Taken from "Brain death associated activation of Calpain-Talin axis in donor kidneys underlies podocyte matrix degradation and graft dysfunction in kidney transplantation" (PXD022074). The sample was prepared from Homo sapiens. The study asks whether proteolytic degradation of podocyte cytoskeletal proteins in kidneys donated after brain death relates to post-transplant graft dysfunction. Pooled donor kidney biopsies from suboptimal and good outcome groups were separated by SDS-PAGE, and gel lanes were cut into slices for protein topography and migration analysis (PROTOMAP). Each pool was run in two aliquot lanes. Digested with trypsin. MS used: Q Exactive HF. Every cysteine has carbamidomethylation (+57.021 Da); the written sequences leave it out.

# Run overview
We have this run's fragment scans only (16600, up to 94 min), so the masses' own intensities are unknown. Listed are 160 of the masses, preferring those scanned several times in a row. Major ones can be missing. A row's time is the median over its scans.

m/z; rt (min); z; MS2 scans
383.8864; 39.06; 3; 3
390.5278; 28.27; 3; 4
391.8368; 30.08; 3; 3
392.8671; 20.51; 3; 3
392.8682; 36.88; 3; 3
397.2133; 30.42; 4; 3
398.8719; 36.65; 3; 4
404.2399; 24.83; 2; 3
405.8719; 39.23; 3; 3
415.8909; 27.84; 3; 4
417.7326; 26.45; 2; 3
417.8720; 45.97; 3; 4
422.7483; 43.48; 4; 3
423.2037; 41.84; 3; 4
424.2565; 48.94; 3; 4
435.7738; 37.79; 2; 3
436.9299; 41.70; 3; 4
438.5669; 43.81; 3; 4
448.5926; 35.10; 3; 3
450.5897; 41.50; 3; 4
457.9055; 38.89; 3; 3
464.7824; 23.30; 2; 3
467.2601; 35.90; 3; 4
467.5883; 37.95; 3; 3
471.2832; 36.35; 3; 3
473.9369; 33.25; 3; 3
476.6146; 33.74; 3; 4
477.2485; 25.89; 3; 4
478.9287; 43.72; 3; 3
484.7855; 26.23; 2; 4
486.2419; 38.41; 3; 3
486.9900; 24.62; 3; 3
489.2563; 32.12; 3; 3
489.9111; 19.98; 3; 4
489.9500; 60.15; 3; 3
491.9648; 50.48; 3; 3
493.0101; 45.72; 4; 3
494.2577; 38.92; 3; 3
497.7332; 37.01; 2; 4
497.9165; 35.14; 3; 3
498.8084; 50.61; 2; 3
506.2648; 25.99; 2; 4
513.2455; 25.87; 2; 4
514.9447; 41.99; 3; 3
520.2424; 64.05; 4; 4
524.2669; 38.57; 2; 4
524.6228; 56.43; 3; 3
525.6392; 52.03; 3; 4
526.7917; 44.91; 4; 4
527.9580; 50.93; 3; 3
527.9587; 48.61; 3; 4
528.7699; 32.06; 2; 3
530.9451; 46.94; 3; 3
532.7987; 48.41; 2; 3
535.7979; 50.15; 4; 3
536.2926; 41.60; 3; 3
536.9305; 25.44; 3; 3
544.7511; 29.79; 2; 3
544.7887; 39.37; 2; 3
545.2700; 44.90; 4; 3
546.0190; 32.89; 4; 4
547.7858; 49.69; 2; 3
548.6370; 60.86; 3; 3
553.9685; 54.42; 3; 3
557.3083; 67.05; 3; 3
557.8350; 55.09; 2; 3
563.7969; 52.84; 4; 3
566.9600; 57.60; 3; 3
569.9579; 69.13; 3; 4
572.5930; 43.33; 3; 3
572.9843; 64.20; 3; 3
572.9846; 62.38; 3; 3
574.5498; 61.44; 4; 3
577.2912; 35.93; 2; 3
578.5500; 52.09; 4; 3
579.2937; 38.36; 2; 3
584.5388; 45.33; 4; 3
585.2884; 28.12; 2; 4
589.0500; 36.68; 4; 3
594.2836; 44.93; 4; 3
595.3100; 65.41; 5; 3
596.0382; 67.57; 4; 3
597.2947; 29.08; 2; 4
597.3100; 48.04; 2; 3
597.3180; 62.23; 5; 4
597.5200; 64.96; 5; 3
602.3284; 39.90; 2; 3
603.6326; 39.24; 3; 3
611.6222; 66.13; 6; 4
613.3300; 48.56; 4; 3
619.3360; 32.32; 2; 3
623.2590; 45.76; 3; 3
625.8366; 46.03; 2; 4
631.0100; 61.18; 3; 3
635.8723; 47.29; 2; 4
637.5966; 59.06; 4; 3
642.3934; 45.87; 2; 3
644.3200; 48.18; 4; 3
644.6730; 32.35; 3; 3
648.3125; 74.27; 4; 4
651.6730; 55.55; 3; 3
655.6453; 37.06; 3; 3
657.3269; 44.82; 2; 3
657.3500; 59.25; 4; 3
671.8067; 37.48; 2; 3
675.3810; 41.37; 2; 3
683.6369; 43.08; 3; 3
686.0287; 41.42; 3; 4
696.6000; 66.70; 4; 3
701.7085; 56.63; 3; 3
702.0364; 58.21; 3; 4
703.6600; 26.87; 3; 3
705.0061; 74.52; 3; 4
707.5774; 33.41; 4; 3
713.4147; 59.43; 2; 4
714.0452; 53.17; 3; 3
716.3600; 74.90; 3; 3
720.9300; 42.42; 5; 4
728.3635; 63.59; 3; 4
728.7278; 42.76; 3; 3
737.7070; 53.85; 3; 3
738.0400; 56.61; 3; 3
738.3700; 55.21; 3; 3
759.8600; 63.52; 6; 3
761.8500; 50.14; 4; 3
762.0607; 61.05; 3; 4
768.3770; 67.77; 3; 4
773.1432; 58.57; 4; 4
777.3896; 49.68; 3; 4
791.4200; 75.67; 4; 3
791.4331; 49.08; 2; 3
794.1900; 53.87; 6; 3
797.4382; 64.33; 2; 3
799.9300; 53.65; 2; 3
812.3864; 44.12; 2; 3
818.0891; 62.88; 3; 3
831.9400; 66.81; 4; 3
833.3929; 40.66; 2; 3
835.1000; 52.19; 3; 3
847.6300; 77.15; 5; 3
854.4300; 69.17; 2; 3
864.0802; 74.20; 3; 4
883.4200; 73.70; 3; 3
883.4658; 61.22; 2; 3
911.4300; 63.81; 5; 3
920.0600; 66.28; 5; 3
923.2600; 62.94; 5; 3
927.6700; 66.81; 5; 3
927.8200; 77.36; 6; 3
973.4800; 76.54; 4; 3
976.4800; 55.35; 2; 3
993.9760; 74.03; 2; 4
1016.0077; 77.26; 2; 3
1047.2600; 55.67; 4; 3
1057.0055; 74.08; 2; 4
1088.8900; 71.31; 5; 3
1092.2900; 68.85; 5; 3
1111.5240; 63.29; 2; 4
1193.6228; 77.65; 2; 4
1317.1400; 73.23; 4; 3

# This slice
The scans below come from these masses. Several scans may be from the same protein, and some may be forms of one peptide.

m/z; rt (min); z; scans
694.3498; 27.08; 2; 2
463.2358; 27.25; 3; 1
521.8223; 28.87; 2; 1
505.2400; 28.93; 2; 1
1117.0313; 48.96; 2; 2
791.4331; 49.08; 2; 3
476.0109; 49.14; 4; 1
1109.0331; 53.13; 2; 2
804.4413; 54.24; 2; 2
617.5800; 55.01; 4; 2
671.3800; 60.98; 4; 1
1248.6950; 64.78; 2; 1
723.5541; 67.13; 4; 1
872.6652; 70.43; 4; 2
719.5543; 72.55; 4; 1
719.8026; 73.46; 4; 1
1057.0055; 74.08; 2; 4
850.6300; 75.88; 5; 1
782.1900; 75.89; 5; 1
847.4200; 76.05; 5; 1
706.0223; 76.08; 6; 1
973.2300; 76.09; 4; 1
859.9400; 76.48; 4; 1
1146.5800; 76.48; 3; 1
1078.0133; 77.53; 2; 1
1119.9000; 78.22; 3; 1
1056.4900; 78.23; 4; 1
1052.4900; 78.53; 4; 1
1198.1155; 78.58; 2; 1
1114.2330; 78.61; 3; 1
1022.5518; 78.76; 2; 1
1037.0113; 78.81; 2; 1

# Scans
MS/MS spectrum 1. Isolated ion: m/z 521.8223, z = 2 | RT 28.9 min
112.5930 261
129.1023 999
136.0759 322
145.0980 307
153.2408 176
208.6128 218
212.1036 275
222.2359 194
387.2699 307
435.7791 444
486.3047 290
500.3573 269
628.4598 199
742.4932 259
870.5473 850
Peptide: ATGANKIVLR (prob. 99%)
Peaks accounted for: 387.2699 = y3, 500.3573 = y4, 628.4598 = y5, 742.4932 = y6, 870.5473 = y8, 435.7791 = y8++, 486.3047 = y9++, 212.1036 = b3-H2O, 145.0980 = a2

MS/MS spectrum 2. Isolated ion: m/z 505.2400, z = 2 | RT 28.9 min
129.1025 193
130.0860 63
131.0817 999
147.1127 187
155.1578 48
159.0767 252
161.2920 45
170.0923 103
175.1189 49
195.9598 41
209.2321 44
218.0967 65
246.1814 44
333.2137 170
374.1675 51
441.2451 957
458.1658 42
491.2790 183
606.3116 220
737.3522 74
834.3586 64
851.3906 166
Peptide: SANMDGTSVK (prob. 99%)
Peaks accounted for: 147.1127 = y1, 246.1814 = y2, 333.2137 = y3, 491.2790 = y5, 606.3116 = y6, 737.3522 = y7, 851.3906 = y8, 159.0767 = b2, 129.1025 = y1-H2O, 130.0860 = y1-NH3, 834.3586 = y8-NH3, 131.0817 = a2

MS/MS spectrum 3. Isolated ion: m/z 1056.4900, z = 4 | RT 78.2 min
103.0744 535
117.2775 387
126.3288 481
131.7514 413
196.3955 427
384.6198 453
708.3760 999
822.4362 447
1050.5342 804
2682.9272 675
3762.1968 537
Peptide: SNDAM[Oxidation]VPIAGIQN[Deamidated]GLDVEFDDAEQYIYWVENPGEIHR with an M+1 precursor (prob. 35%); else SN[Deamidated]DAM[Oxidation]VPIAGIQNGLDVEFDDAEQYIYWVENPGEIHR with an M+1 precursor (prob. 10%); else SNDAM[Oxidation]VPIAGIQNGLDVEFDDAEQYIYWVENPGEIHR with an M+2 precursor (prob. 5%)
Peaks accounted for (best match): 708.3760 = y6, 822.4362 = y7, 1050.5342 = y9

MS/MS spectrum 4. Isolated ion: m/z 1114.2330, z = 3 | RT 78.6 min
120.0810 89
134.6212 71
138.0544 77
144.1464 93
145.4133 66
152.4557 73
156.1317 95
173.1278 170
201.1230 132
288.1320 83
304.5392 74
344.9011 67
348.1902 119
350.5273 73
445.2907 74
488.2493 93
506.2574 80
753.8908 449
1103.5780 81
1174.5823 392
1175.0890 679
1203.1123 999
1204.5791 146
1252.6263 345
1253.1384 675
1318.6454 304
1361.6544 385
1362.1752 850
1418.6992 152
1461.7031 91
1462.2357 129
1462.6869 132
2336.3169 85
Peptide: TVFASISMVGPSMNLALDWISRNLYSTNPR (prob. 90%)
Peaks accounted for: 753.8908 = y12++, 1174.5823 = y20++, 1203.1123 = y21++, 1252.6263 = y22++, 1361.6544 = y24++, 1461.7031 = y26++, 201.1230 = b2, 348.1902 = b3, 506.2574 = b5, 1103.5780 = y9-NH3, 488.2493 = b5-H2O, 1418.6992 = b26-H2O++, 173.1278 = a2, 120.0810 = immonium F, 1175.0890 = y20++ 13C, 1253.1384 = y22++ 13C

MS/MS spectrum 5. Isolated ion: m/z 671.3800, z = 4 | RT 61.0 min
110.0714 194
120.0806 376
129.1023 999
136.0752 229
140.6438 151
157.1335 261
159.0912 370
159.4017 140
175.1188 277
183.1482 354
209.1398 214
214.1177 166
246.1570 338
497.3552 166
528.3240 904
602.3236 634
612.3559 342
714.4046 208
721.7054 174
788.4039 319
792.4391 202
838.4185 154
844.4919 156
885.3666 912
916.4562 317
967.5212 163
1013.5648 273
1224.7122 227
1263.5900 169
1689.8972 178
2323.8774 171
Peptide: KTLIANDGTALGVGFPIGITVDPARGK with an M+1 precursor (prob. 55%)
Peaks accounted for: 528.3240 = y5, 1013.5648 = y10, 612.3559 = y12++, 714.4046 = y14++, 792.4391 = y16++, 129.1023 = y1-H2O, 967.5212 = b10-H2O, 214.1177 = int. GVG, 120.0806 = immonium F

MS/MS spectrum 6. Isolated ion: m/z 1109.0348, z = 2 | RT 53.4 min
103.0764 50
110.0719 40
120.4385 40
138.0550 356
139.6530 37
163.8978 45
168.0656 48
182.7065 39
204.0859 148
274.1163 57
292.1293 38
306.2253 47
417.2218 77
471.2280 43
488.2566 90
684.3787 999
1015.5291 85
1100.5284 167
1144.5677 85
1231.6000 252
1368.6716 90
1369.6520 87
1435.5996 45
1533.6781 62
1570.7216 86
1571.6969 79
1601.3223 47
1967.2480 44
Peptide: GFSLELSDHSETMVPVAGQGR (prob. 90%)
Peaks accounted for: 417.2218 = y4, 488.2566 = y5, 684.3787 = y7, 1015.5291 = y10, 1144.5677 = y11, 1231.6000 = y12, 1368.6716 = y13, 1570.7216 = y15, 292.1293 = b3, 1533.6781 = b14, 471.2280 = y5-NH3, 274.1163 = b3-H2O, 1100.5284 = prec-NH3++, 110.0719 = immonium H

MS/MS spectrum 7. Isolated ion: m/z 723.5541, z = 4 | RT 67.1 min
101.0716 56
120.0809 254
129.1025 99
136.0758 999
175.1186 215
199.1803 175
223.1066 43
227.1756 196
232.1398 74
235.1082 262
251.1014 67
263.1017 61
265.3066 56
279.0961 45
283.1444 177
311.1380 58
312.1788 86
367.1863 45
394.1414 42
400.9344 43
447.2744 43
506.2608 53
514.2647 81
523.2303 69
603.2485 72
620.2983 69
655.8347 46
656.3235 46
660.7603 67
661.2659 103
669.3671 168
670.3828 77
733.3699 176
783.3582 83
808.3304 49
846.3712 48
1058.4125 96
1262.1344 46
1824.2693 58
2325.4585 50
Peptide: LLYFMDSYLDYM[Oxidation]DFCDYNGHHR (prob. 45%); else LLYFM[Oxidation]DSYLDYMDFCDYNGHHR (prob. 40%)
Peaks accounted for (best match): 175.1186 = y1, 312.1788 = y2, 506.2608 = y4, 620.2983 = y5, 783.3582 = y6, 1058.4125 = y8, 603.2485 = y9++, 660.7603 = y10++, 227.1756 = b2, 199.1803 = a2, 223.1066 = int. SY-CO, 235.1082 = int. DF-CO, 251.1014 = int. SY, 263.1017 = int. DF, 279.0961 = int. DY, 283.1444 = int. YF-CO, 311.1380 = int. YF, 394.1414 = int. FMD, 120.0809 = immonium F, 136.0758 = immonium Y, 661.2659 = y10++ 13C

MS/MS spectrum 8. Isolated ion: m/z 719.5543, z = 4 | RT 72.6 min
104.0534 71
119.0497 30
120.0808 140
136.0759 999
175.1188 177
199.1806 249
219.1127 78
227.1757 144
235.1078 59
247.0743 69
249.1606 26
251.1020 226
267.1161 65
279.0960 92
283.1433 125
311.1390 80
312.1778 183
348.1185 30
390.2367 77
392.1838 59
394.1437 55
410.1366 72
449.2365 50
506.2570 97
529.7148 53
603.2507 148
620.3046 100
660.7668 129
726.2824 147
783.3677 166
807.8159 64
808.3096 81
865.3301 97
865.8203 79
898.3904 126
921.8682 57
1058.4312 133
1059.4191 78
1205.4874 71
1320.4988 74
Peptide: LLYFMDSYLDYMDFCDYNGHHR (prob. 99%)
Peaks accounted for: 175.1188 = y1, 312.1778 = y2, 449.2365 = y3, 506.2570 = y4, 620.3046 = y5, 392.1838 = y6++, 898.3904 = y7, 1058.4312 = y8, 529.7148 = y8++, 1205.4874 = y9, 603.2507 = y9++, 1320.4988 = y10, 660.7668 = y10++, 726.2824 = y11++, 807.8159 = y12++, 865.3301 = y13++, 921.8682 = y14++, 227.1757 = b2, 390.2367 = b3, 783.3677 = b6, 199.1806 = a2, 247.0743 = int. MD, 251.1020 = int. SY, 279.0960 = int. DY, 283.1433 = int. YF-CO, 311.1390 = int. YF, 394.1437 = int. FMD, 410.1366 = int. DYM, 104.0534 = immonium M, 120.0808 = immonium F, 136.0759 = immonium Y

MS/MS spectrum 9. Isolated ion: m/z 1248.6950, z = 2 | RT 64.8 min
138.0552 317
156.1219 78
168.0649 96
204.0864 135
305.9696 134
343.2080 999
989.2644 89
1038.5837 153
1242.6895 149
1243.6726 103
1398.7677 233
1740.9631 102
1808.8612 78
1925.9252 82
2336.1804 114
Peptide: KTLIANDGTALGVGFPIGITVDPAR (prob. 60%)
Peaks accounted for: 343.2080 = y3, 1038.5837 = y10, 1242.6895 = y12, 1398.7677 = y14, 1740.9631 = y18

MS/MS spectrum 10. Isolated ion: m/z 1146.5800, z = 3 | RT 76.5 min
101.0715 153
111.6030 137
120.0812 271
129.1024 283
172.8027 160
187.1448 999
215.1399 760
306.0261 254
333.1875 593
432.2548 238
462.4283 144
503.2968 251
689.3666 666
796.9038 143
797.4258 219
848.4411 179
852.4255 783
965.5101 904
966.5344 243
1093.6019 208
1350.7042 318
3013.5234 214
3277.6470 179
Peptide: TLFTGNLEHLECVTLDIEEQKLYWAVTGR with an M+2 precursor (prob. 65%); else TLFTGN[Deamidated]LEHLECVTLDIEEQKLYWAVTGR with an M+1 precursor (prob. 20%)
Peaks accounted for (best match): 333.1875 = y3, 432.2548 = y4, 503.2968 = y5, 689.3666 = y6, 852.4255 = y7, 965.5101 = y8, 1093.6019 = y9, 1350.7042 = y11, 796.9038 = y13++, 215.1399 = b2, 187.1448 = a2, 101.0715 = immonium Q, 120.0812 = immonium F

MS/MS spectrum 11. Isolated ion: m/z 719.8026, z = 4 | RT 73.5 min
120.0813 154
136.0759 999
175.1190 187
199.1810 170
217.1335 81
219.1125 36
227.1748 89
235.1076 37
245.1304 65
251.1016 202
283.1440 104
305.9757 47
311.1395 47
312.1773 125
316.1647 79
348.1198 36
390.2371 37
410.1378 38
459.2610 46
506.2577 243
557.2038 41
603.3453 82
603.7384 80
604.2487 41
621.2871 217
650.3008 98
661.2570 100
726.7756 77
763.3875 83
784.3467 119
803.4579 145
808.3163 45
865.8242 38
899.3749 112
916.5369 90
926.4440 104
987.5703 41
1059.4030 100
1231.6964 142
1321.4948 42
Against scan 8, this peptide measures about 0.99 Da heavier. The peaks in common include that scan's b2, b3, y1, y2 and y4. Moved by the same mass, divided by the ion's charge: that scan's y5 to 621.2871, y7 to 899.3749, y8 to 1059.4030, y9++ to 603.7384, y10 to 1321.4948.
Peptide: LLYFMDSYLDYMDFCDYN[Deamidated]GHHR (prob. 99%)
Peaks accounted for: 175.1190 = y1, 312.1773 = y2, 506.2577 = y4, 621.2871 = y5, 784.3467 = y6, 899.3749 = y7, 1059.4030 = y8, 603.7384 = y9++, 1321.4948 = y10, 661.2570 = y10++, 726.7756 = y11++, 808.3163 = y12++, 865.8242 = y13++, 227.1748 = b2, 390.2371 = b3, 604.2487 = y5-NH3, 199.1810 = a2, 251.1016 = int. SY, 283.1440 = int. YF-CO, 311.1395 = int. YF, 410.1378 = int. DYM, 557.2038 = int. YFMD, 120.0813 = immonium F, 136.0759 = immonium Y

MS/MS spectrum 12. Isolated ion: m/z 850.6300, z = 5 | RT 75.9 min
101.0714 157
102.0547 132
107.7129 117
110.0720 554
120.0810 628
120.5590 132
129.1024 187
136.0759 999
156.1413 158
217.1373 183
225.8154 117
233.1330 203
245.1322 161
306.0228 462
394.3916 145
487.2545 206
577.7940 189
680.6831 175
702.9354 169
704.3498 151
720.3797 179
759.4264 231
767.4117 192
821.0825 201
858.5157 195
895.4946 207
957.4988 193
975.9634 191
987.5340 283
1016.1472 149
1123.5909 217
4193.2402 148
Peptide: MILVHQLSHP[Oxidation]WGIAVHDSFLYYTDEQYEVIERVDK with an M+2 precursor (prob. 35%); else M[Oxidation]ILVHQLSHPWGIAVHDSFLYYTDEQYEVIERVDK with an M+2 precursor (prob. 15%); else MILVHQLSHPW[Oxidation]GIAVHDSFLYYTDEQYEVIERVDK with an M+2 precursor (prob. 5%)
Peaks accounted for (best match): 759.4264 = y6, 858.5157 = y7, 987.5340 = y8, 704.3498 = y11++, 245.1322 = b2, 821.0825 = b21+++, 129.1024 = y1-H2O, 577.7940 = b10-H2O++, 217.1373 = a2, 101.0714 = immonium Q, 102.0547 = immonium E, 110.0720 = immonium H, 120.0810 = immonium F, 136.0759 = immonium Y

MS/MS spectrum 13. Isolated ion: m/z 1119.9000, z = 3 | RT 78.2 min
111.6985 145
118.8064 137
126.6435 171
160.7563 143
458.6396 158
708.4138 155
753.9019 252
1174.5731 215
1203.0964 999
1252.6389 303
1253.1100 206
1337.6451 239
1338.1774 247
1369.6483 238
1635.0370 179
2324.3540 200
Peptide: TVFASISM[Oxidation]VGPSMNLALDWISRNLYSTNPR with an M+1 precursor (prob. 60%)
Peaks accounted for: 753.9019 = y12++, 1174.5731 = y20++, 1203.0964 = y21++, 1252.6389 = y22++, 1369.6483 = y24++

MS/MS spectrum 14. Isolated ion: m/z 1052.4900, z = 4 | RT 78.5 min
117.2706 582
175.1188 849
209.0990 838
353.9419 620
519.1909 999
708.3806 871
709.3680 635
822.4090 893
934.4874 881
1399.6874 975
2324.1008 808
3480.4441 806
Peptide: SNDAMVPIAGIQN[Deamidated]GLDVEFDDAEQYIYWVENPGEIHR with an M+1 precursor (prob. 45%); else SNDAMVPIAGIQNGLDVEFDDAEQYIYWVENPGEIHR with an M+2 precursor (prob. 5%)
Peaks accounted for (best match): 175.1188 = y1, 708.3806 = y6, 822.4090 = y7, 1399.6874 = y11, 519.1909 = b5

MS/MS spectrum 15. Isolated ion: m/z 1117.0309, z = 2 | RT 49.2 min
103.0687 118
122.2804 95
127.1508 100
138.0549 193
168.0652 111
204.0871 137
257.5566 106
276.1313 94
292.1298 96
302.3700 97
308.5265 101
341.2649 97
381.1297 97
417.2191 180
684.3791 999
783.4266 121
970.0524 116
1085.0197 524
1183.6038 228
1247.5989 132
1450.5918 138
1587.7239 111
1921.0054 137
Relative to scan 6, the neutral mass is about 15.99 Da heavier. Shared peaks include scan 6's b3, y4 and y7. Shifted by that mass: scan 6's y12 to 1247.5989.
Peptide: GFSLELSDHSETM[Oxidation]VPVAGQGR (prob. 90%)
Peaks accounted for: 417.2191 = y4, 684.3791 = y7, 1247.5989 = y12, 292.1298 = b3, 1450.5918 = b13, 1183.6038 = y12-CH4SO

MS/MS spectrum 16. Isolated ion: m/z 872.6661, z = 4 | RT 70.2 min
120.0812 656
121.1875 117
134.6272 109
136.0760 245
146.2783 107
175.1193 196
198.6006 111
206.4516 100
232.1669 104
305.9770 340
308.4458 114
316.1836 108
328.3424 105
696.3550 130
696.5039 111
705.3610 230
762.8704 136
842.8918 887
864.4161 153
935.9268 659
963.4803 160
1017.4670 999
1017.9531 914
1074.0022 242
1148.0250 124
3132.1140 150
Peptide: NALHVDVDVSSGFIYWCDFSSSVASDNAIRR (prob. 90%)
Peaks accounted for: 175.1193 = y1, 705.3610 = y13++, 762.8704 = y14++, 842.8918 = y15++, 935.9268 = y16++, 1017.4670 = y17++, 1074.0022 = y18++, 864.4161 = b8, 963.4803 = b9, 696.3550 = y13-H2O++, 1148.0250 = b20-H2O++, 120.0812 = immonium F, 136.0760 = immonium Y

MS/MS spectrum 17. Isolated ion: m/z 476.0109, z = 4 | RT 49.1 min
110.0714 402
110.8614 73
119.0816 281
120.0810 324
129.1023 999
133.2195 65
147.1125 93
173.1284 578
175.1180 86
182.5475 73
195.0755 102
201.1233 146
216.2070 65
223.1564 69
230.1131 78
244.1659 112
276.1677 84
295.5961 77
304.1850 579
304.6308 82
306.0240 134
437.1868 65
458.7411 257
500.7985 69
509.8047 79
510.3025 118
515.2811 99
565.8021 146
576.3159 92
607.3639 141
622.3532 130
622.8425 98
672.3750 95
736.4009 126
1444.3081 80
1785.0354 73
Peptide: TQSIEVLTLHGDIRYR (prob. 99%)
Peaks accounted for: 175.1180 = y1, 607.3639 = y4, 304.1850 = y4++, 458.7411 = y7++, 515.2811 = y8++, 565.8021 = y9++, 622.3532 = y10++, 736.4009 = y12++, 230.1131 = b2, 576.3159 = b15+++, 110.0714 = immonium H

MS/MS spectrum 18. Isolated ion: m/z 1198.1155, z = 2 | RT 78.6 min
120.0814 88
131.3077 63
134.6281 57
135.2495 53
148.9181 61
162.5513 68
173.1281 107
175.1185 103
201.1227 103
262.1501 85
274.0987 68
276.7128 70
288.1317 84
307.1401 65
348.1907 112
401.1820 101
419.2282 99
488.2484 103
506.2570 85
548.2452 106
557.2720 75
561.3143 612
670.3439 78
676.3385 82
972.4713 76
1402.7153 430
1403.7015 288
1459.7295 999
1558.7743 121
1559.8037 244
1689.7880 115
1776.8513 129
Compared with scan 4, the neutral mass is about 945.46 Da lighter. Recurring here: that scan's b2, b3 and b5.
Peptide: TVFASISMVGPSMNLALDWISR (prob. 99%)
Peaks accounted for: 175.1185 = y1, 262.1501 = y2, 561.3143 = y4, 676.3385 = y5, 1402.7153 = y12, 1459.7295 = y13, 201.1227 = b2, 348.1907 = b3, 419.2282 = b4, 506.2570 = b5, 488.2484 = b5-H2O, 173.1281 = a2, 120.0814 = immonium F

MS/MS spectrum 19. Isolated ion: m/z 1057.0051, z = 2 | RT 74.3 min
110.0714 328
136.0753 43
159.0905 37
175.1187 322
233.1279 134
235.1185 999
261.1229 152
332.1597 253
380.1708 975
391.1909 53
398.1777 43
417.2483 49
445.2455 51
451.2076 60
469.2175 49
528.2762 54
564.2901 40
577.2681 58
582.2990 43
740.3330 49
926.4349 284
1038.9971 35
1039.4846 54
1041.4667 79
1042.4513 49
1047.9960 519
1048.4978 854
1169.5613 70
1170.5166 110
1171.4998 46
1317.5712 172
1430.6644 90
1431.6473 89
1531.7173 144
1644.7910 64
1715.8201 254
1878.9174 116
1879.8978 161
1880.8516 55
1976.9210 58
Peptide: HPYALTLFEDSVYWTDR (prob. 99%)
Peaks accounted for: 175.1187 = y1, 391.1909 = y3, 577.2681 = y4, 740.3330 = y5, 926.4349 = y7, 1041.4667 = y8, 1170.5166 = y9, 1317.5712 = y10, 1430.6644 = y11, 1531.7173 = y12, 1644.7910 = y13, 1715.8201 = y14, 1878.9174 = y15, 235.1185 = b2, 398.1777 = b3, 469.2175 = b4, 582.2990 = b5, 380.1708 = b3-H2O, 451.2076 = b4-H2O, 564.2901 = b5-H2O, 1169.5613 = b10-H2O, 1047.9960 = prec-H2O++, 1048.4978 = prec-NH3++, 233.1279 = int. PY-CO, 261.1229 = int. PY, 332.1597 = int. PYA, 445.2455 = int. PYAL, 110.0714 = immonium H, 136.0753 = immonium Y, 159.0905 = immonium W

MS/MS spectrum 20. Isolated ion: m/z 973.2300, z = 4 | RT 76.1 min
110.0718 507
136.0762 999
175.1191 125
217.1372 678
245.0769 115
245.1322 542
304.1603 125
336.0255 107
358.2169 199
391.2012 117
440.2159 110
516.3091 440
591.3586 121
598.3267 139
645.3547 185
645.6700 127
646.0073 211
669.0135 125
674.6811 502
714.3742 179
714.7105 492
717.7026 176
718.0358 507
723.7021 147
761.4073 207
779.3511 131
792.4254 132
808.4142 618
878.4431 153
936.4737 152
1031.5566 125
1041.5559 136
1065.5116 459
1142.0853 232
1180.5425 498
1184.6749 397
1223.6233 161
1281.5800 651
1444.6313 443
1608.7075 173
Peptide: MILVHQLSHPWGIAVHDSFLYYTDEQYEVIER with an M+1 precursor (prob. 35%); else MILVHQ[Deamidated]LSHPWGIAVHDSFLYYTDEQYEVIER (prob. 5%)
Peaks accounted for (best match): 175.1191 = y1, 304.1603 = y2, 516.3091 = y4, 645.3547 = y5, 808.4142 = y6, 936.4737 = y7, 1065.5116 = y8, 1180.5425 = y9, 1281.5800 = y10, 245.1322 = b2, 358.2169 = b3, 792.4254 = b14++, 645.6700 = b17+++, 674.6811 = b18+++, 723.7021 = b19+++, 761.4073 = b20+++, 1041.5559 = b9-H2O, 217.1372 = a2, 245.0769 = int. DE, 440.2159 = int. LYY, 110.0718 = immonium H, 136.0762 = immonium Y, 646.0073 = b17+++ 13C

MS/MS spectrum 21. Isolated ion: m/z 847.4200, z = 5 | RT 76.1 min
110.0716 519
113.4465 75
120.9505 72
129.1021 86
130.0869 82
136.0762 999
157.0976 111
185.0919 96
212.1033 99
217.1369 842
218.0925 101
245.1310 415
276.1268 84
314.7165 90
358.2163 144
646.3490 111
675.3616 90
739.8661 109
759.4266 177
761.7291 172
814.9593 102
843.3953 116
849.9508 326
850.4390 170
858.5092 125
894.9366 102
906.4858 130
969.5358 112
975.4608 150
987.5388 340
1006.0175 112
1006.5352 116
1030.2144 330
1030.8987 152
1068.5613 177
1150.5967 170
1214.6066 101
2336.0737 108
Peptide: MILVHQLSHPWGIAVHDSFLYYTDEQYEVIERVDK with an M+2 precursor (prob. 40%); else MILVHQ[Deamidated]LSHPWGIAVHDSFLYYTDEQYEVIERVDK with an M+1 precursor (prob. 20%)
Peaks accounted for (best match): 646.3490 = y5, 759.4266 = y6, 858.5092 = y7, 987.5388 = y8, 1150.5967 = y9, 975.4608 = y15++, 245.1310 = b2, 358.2163 = b3, 129.1021 = y1-H2O, 130.0869 = y1-NH3, 969.5358 = y8-H2O, 1214.6066 = b21-NH3++, 217.1369 = a2, 110.0716 = immonium H, 136.0762 = immonium Y

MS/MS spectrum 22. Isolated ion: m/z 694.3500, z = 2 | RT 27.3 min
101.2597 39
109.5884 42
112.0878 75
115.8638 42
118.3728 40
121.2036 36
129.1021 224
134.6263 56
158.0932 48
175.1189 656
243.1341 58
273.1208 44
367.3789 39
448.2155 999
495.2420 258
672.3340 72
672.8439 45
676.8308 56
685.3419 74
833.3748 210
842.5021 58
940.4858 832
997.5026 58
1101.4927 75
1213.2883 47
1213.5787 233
Peptide: GVIERGNVDGTDR (prob. 90%)
Peaks accounted for: 175.1189 = y1, 448.2155 = y4, 833.3748 = y8, 495.2420 = y9++, 940.4858 = b9, 997.5026 = b10, 1213.5787 = b12, 158.0932 = y1-NH3, 273.1208 = y2-NH3, 1101.4927 = y10-NH3, 129.1021 = a2, 685.3419 = prec-H2O++, 243.1341 = int. IE, 112.0878 = immonium R-NH3

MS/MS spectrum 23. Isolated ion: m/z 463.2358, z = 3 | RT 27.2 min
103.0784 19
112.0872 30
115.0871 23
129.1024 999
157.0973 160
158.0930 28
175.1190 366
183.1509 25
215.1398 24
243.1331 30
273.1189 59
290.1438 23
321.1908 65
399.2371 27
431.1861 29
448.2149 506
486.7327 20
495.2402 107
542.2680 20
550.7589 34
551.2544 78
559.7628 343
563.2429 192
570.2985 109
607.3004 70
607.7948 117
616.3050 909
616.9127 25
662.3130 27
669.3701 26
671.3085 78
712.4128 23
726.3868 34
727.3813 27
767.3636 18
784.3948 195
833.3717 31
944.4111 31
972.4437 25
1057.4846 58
The same neutral mass as scan 22, in a different charge state and at about the same time. The peaks in common include scan 22's y1, y4, y8 and y9++.
Peptide: GVIERGNVDGTDR (prob. 99%)
Peaks accounted for: 175.1190 = y1, 290.1438 = y2, 448.2149 = y4, 563.2429 = y5, 662.3130 = y6, 833.3717 = y8, 495.2402 = y9++, 559.7628 = y10++, 616.3050 = y11++, 157.0973 = b2, 726.3868 = b7, 607.3004 = b12++, 158.0930 = y1-NH3, 273.1189 = y2-NH3, 431.1861 = y4-NH3, 972.4437 = y9-NH3, 486.7327 = y9-NH3++, 550.7589 = y10-H2O++, 551.2544 = y10-NH3++, 607.7948 = y11-NH3++, 129.1024 = a2, 215.1398 = int. IE-CO, 243.1331 = int. IE, 399.2371 = int. IER, 112.0872 = immonium R-NH3

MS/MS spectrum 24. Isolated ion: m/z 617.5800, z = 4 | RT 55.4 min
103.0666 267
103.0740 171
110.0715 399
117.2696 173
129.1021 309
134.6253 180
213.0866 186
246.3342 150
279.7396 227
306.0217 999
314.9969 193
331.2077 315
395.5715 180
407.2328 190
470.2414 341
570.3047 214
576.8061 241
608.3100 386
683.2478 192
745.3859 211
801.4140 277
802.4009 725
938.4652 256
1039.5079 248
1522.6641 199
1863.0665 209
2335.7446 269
Peptide: RIKPDGSSLM[Oxidation]NIVTHGIGENGVR with an M+1 precursor (prob. 40%); else RIKP[Oxidation]DGSSLMNIVTHGIGENGVR with an M+1 precursor (prob. 15%)
Peaks accounted for (best match): 331.2077 = y3, 801.4140 = y8, 938.4652 = y9, 1039.5079 = y10, 608.3100 = b11++, 110.0715 = immonium H

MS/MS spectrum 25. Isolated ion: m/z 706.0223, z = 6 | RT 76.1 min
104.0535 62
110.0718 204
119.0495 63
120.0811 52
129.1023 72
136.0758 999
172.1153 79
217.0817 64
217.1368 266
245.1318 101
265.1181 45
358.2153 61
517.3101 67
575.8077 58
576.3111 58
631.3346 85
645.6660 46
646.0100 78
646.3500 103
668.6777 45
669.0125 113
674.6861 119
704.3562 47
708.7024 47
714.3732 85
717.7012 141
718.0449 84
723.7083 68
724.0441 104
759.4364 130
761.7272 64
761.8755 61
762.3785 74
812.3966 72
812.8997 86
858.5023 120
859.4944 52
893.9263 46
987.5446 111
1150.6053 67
Peptide: MILVHQLSHPWGIAVHDSFLYYTDEQYEVIERVDK (prob. 90%)
Peaks accounted for: 517.3101 = y4, 646.3500 = y5, 759.4364 = y6, 858.5023 = y7, 987.5446 = y8, 1150.6053 = y9, 575.8077 = y9++, 704.3562 = y11++, 761.8755 = y12++, 812.3966 = y13++, 893.9263 = y14++, 245.1318 = b2, 358.2153 = b3, 645.6660 = b17+++, 674.6861 = b18+++, 723.7083 = b19+++, 129.1023 = y1-H2O, 217.1368 = a2, 217.0817 = int. TD, 265.1181 = int. YT, 104.0535 = immonium M, 110.0718 = immonium H, 120.0811 = immonium F, 136.0758 = immonium Y, 576.3111 = y9++ 13C, 724.0441 = b19+++ 13C, 762.3785 = y12++ 13C, 812.8997 = y13++ 13C

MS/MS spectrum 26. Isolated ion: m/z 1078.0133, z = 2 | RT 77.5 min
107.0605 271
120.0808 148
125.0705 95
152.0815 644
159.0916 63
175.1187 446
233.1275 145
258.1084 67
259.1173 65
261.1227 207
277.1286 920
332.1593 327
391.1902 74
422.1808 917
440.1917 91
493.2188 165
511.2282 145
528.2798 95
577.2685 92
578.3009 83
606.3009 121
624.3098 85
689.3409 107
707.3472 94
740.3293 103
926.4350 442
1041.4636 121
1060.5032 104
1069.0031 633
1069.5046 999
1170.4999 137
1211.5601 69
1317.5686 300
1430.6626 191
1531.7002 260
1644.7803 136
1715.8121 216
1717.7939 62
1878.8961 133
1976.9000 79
Relative to scan 19, this peptide measures about 42.02 Da heavier. Recurring here: that scan's y8, y9, y10, y11, y12, y13, y14 and y15. Shifted by that mass: scan 19's b2 to 277.1286, b3 to 440.1917, b4 to 511.2282, b5 to 624.3098.
Peptide: [Acetyl]-HPYALTLFEDSVYWTDR (prob. 80%)
Peaks accounted for: 175.1187 = y1, 391.1902 = y3, 577.2685 = y4, 740.3293 = y5, 926.4350 = y7, 1041.4636 = y8, 1170.4999 = y9, 1317.5686 = y10, 1430.6626 = y11, 1531.7002 = y12, 1644.7803 = y13, 1715.8121 = y14, 1878.8961 = y15, 277.1286 = b2, 440.1917 = b3, 511.2282 = b4, 624.3098 = b5, 259.1173 = b2-H2O, 422.1808 = b3-H2O, 493.2188 = b4-H2O, 606.3009 = b5-H2O, 707.3472 = b6-H2O, 1211.5601 = b10-H2O, 152.0815 = a1, 1069.0031 = prec-H2O++, 1069.5046 = prec-NH3++, 233.1275 = int. PY-CO, 261.1227 = int. PY, 332.1593 = int. PYA, 120.0808 = immonium F, 159.0916 = immonium W

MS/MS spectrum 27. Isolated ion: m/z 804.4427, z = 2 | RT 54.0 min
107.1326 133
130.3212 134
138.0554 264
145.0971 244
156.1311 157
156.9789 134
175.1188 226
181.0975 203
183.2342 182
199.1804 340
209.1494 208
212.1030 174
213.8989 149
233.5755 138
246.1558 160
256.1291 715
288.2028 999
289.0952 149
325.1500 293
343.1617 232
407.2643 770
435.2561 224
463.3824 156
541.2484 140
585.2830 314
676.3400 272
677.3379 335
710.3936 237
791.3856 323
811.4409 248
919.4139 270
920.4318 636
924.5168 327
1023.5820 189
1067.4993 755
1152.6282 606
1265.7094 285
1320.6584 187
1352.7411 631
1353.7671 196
Peptide: [Delta:H(2)C(2)]-TQSIEVLTLHGDIR (prob. 65%)
Peaks accounted for: 175.1188 = y1, 288.2028 = y2, 710.3936 = y6, 811.4409 = y7, 924.5168 = y8, 1023.5820 = y9, 1152.6282 = y10, 1265.7094 = y11, 1352.7411 = y12, 256.1291 = b2, 343.1617 = b3, 585.2830 = b5, 1320.6584 = b12, 325.1500 = b3-H2O

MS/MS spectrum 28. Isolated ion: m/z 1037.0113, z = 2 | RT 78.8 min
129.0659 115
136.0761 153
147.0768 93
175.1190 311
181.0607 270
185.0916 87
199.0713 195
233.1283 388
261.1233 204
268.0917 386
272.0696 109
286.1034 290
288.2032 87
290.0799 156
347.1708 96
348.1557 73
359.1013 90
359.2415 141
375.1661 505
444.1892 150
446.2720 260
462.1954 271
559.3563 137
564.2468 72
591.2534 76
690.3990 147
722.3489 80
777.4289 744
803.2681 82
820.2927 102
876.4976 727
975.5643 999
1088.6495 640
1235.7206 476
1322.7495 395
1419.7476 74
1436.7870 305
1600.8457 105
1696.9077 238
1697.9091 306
Peptide: [Acetyl]-SCSPYNSFIVVSMLSAIR (prob. 85%)
Peaks accounted for: 175.1190 = y1, 288.2032 = y2, 359.2415 = y3, 446.2720 = y4, 559.3563 = y5, 690.3990 = y6, 777.4289 = y7, 876.4976 = y8, 975.5643 = y9, 1088.6495 = y10, 1235.7206 = y11, 1322.7495 = y12, 1436.7870 = y13, 1696.9077 = y15, 290.0799 = b2, 272.0696 = b2-H2O, 359.1013 = b3-H2O, 820.2927 = b7-H2O, 185.0916 = int. SP, 233.1283 = int. PY-CO, 261.1233 = int. PY, 348.1557 = int. SPY, 375.1661 = int. PYN, 462.1954 = int. SPYN, 722.3489 = int. PYNSFI, 136.0761 = immonium Y, 1697.9091 = y15 13C

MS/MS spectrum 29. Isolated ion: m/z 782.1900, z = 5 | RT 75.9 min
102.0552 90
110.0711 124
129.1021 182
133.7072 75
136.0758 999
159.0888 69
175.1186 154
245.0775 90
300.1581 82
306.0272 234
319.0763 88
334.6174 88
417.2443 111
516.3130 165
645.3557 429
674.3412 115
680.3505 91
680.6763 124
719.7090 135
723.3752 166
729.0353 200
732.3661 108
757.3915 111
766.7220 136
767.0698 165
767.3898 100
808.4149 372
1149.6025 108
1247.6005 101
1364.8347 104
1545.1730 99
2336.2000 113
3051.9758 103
Peptide: M[Oxidation]ILVHQLSHPWGIAVHDSFLYYTDEQYEVIER with an M+2 precursor (prob. 35%); else MILVHQLSHP[Oxidation]WGIAVHDSFLYYTDEQYEVIER with an M+2 precursor (prob. 20%)
Peaks accounted for (best match): 175.1186 = y1, 417.2443 = y3, 516.3130 = y4, 645.3557 = y5, 808.4149 = y6, 729.0353 = b19+++, 1149.6025 = b20++, 245.0775 = int. DE, 102.0552 = immonium E, 110.0711 = immonium H, 136.0758 = immonium Y, 159.0888 = immonium W

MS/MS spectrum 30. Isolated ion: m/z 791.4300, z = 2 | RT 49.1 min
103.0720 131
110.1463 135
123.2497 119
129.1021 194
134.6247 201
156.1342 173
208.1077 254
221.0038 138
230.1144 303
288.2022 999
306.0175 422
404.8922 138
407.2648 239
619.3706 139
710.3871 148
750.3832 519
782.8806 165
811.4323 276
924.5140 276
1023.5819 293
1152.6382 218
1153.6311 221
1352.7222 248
Peptide: TQSIEVLTLHGDIR (prob. 99%)
Peaks accounted for: 288.2022 = y2, 710.3871 = y6, 811.4323 = y7, 924.5140 = y8, 1023.5819 = y9, 1152.6382 = y10, 1352.7222 = y12, 230.1144 = b2

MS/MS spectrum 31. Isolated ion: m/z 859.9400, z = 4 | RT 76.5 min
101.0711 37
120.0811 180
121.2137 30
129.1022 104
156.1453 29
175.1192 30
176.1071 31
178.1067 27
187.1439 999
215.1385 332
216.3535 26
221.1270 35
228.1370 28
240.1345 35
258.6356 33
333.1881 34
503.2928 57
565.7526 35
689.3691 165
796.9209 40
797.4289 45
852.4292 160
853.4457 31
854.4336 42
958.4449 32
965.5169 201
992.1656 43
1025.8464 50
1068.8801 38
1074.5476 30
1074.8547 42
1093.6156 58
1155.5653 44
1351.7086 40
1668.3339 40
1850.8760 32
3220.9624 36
Peptide: TLFTGNLEHLECVTLDIEEQKLYWAVTGR with an M+1 precursor (prob. 80%); else TLFTGN[Deamidated]LEHLECVTLDIEEQKLYWAVTGR (prob. 10%)
Peaks accounted for (best match): 175.1192 = y1, 333.1881 = y3, 503.2928 = y5, 689.3691 = y6, 852.4292 = y7, 965.5169 = y8, 1093.6156 = y9, 796.9209 = y13++, 854.4336 = y14++, 1155.5653 = y19++, 1074.5476 = y27+++, 215.1385 = b2, 1068.8801 = b27+++, 187.1439 = a2, 101.0711 = immonium Q, 120.0811 = immonium F, 797.4289 = y13++ 13C

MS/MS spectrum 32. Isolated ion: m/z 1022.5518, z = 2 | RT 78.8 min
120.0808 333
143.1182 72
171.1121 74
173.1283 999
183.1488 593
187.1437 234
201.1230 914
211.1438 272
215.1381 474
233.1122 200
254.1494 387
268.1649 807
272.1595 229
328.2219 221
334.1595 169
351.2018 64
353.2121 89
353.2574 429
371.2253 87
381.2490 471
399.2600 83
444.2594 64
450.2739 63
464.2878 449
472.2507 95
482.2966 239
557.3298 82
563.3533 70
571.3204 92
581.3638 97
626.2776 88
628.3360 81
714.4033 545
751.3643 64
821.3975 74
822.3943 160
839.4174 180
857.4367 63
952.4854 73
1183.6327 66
Peptide: TLIANDGTALGVGFPIGITVD (prob. 90%)
Peaks accounted for: 233.1122 = y2, 334.1595 = y3, 714.4033 = y7, 215.1381 = b2, 328.2219 = b3, 399.2600 = b4, 628.3360 = b6, 857.4367 = b9, 1183.6327 = b13, 381.2490 = b4-H2O, 839.4174 = b9-H2O, 187.1437 = a2, 254.1494 = int. GIT-H2O, 268.1649 = int. PIG, 272.1595 = int. GIT, 482.2966 = int. PIGIT, 581.3638 = int. PIGITV, 120.0808 = immonium F

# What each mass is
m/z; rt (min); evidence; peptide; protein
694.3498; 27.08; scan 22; GVIERGNVDGTDR; LRP2
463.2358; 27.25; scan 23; GVIERGNVDGTDR; LRP2
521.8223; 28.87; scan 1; ATGANKIVLR; LRP2
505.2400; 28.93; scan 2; SANMDGTSVK; LRP2
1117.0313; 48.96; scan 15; GFSLELSDHSETM[Oxidation]VPVAGQGR; LRP2
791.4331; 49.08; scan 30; TQSIEVLTLHGDIR; LRP2
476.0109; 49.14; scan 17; TQSIEVLTLHGDIRYR; LRP2
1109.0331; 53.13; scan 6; GFSLELSDHSETMVPVAGQGR; LRP2
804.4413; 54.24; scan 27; [Delta:H(2)C(2)]-TQSIEVLTLHGDIR (uncertain); LRP2, if the peptide is right
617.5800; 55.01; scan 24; RIKPDGSSLM[Oxidation]NIVTHGIGENGVR with an M+1 precursor (only a guess); LRP2, if the peptide is right
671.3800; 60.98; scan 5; KTLIANDGTALGVGFPIGITVDPARGK with an M+1 precursor (uncertain); LRP2, if the peptide is right
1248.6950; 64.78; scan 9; KTLIANDGTALGVGFPIGITVDPAR (uncertain); LRP2, if the peptide is right
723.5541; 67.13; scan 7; LLYFMDSYLDYM[Oxidation]DFCDYNGHHR (site uncertain); LRP2
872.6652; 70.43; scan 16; NALHVDVDVSSGFIYWCDFSSSVASDNAIRR; LRP2
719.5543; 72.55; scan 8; LLYFMDSYLDYMDFCDYNGHHR; LRP2
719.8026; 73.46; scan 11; LLYFMDSYLDYMDFCDYN[Deamidated]GHHR; LRP2
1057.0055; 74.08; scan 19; HPYALTLFEDSVYWTDR; LRP2
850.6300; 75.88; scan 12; MILVHQLSHP[Oxidation]WGIAVHDSFLYYTDEQYEVIERVDK with an M+2 precursor (only a guess); LRP2, if the peptide is right
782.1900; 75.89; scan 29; M[Oxidation]ILVHQLSHPWGIAVHDSFLYYTDEQYEVIER with an M+2 precursor (only a guess); LRP2, if the peptide is right
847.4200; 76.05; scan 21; MILVHQLSHPWGIAVHDSFLYYTDEQYEVIERVDK with an M+2 precursor (only a guess); LRP2, if the peptide is right
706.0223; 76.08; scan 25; MILVHQLSHPWGIAVHDSFLYYTDEQYEVIERVDK; LRP2
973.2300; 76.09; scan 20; MILVHQLSHPWGIAVHDSFLYYTDEQYEVIER with an M+1 precursor (only a guess); LRP2, if the peptide is right
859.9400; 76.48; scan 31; TLFTGNLEHLECVTLDIEEQKLYWAVTGR with an M+1 precursor (uncertain); LRP2
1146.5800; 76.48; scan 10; TLFTGNLEHLECVTLDIEEQKLYWAVTGR with an M+2 precursor (uncertain); LRP2
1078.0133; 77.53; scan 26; [Acetyl]-HPYALTLFEDSVYWTDR (uncertain); LRP2, if the peptide is right
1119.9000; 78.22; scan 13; TVFASISM[Oxidation]VGPSMNLALDWISRNLYSTNPR with an M+1 precursor (uncertain); LRP2, if the peptide is right
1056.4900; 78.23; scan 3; SNDAM[Oxidation]VPIAGIQN[Deamidated]GLDVEFDDAEQYIYWVENPGEIHR with an M+1 precursor (only a guess); LRP2, if the peptide is right
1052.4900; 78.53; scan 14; SNDAMVPIAGIQN[Deamidated]GLDVEFDDAEQYIYWVENPGEIHR with an M+1 precursor (only a guess); LRP2, if the peptide is right
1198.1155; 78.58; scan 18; TVFASISMVGPSMNLALDWISR; LRP2
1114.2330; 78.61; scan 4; TVFASISMVGPSMNLALDWISRNLYSTNPR; LRP2
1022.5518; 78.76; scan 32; TLIANDGTALGVGFPIGITVD; LRP2
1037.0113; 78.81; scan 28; [Acetyl]-SCSPYNSFIVVSMLSAIR; LRP2

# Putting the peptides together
- Scans 1, 2, 4, 6, 7, 8, 10, 11, 15, 16, 17, 18, 19, 22, 23, 25, 28, 30, 31 and 32: 15 peptides of Low-density lipoprotein receptor-related protein 2 (LRP2, P98164). These scans cover residues 1611-1632, 1644-1660, 1812-1857, 1859-1879, 1902-1998 and 2057-2126 of its 4655 residues. Scans 3, 5, 9, 12, 13, 14, 20, 21, 24, 26, 27 and 29 may belong here too.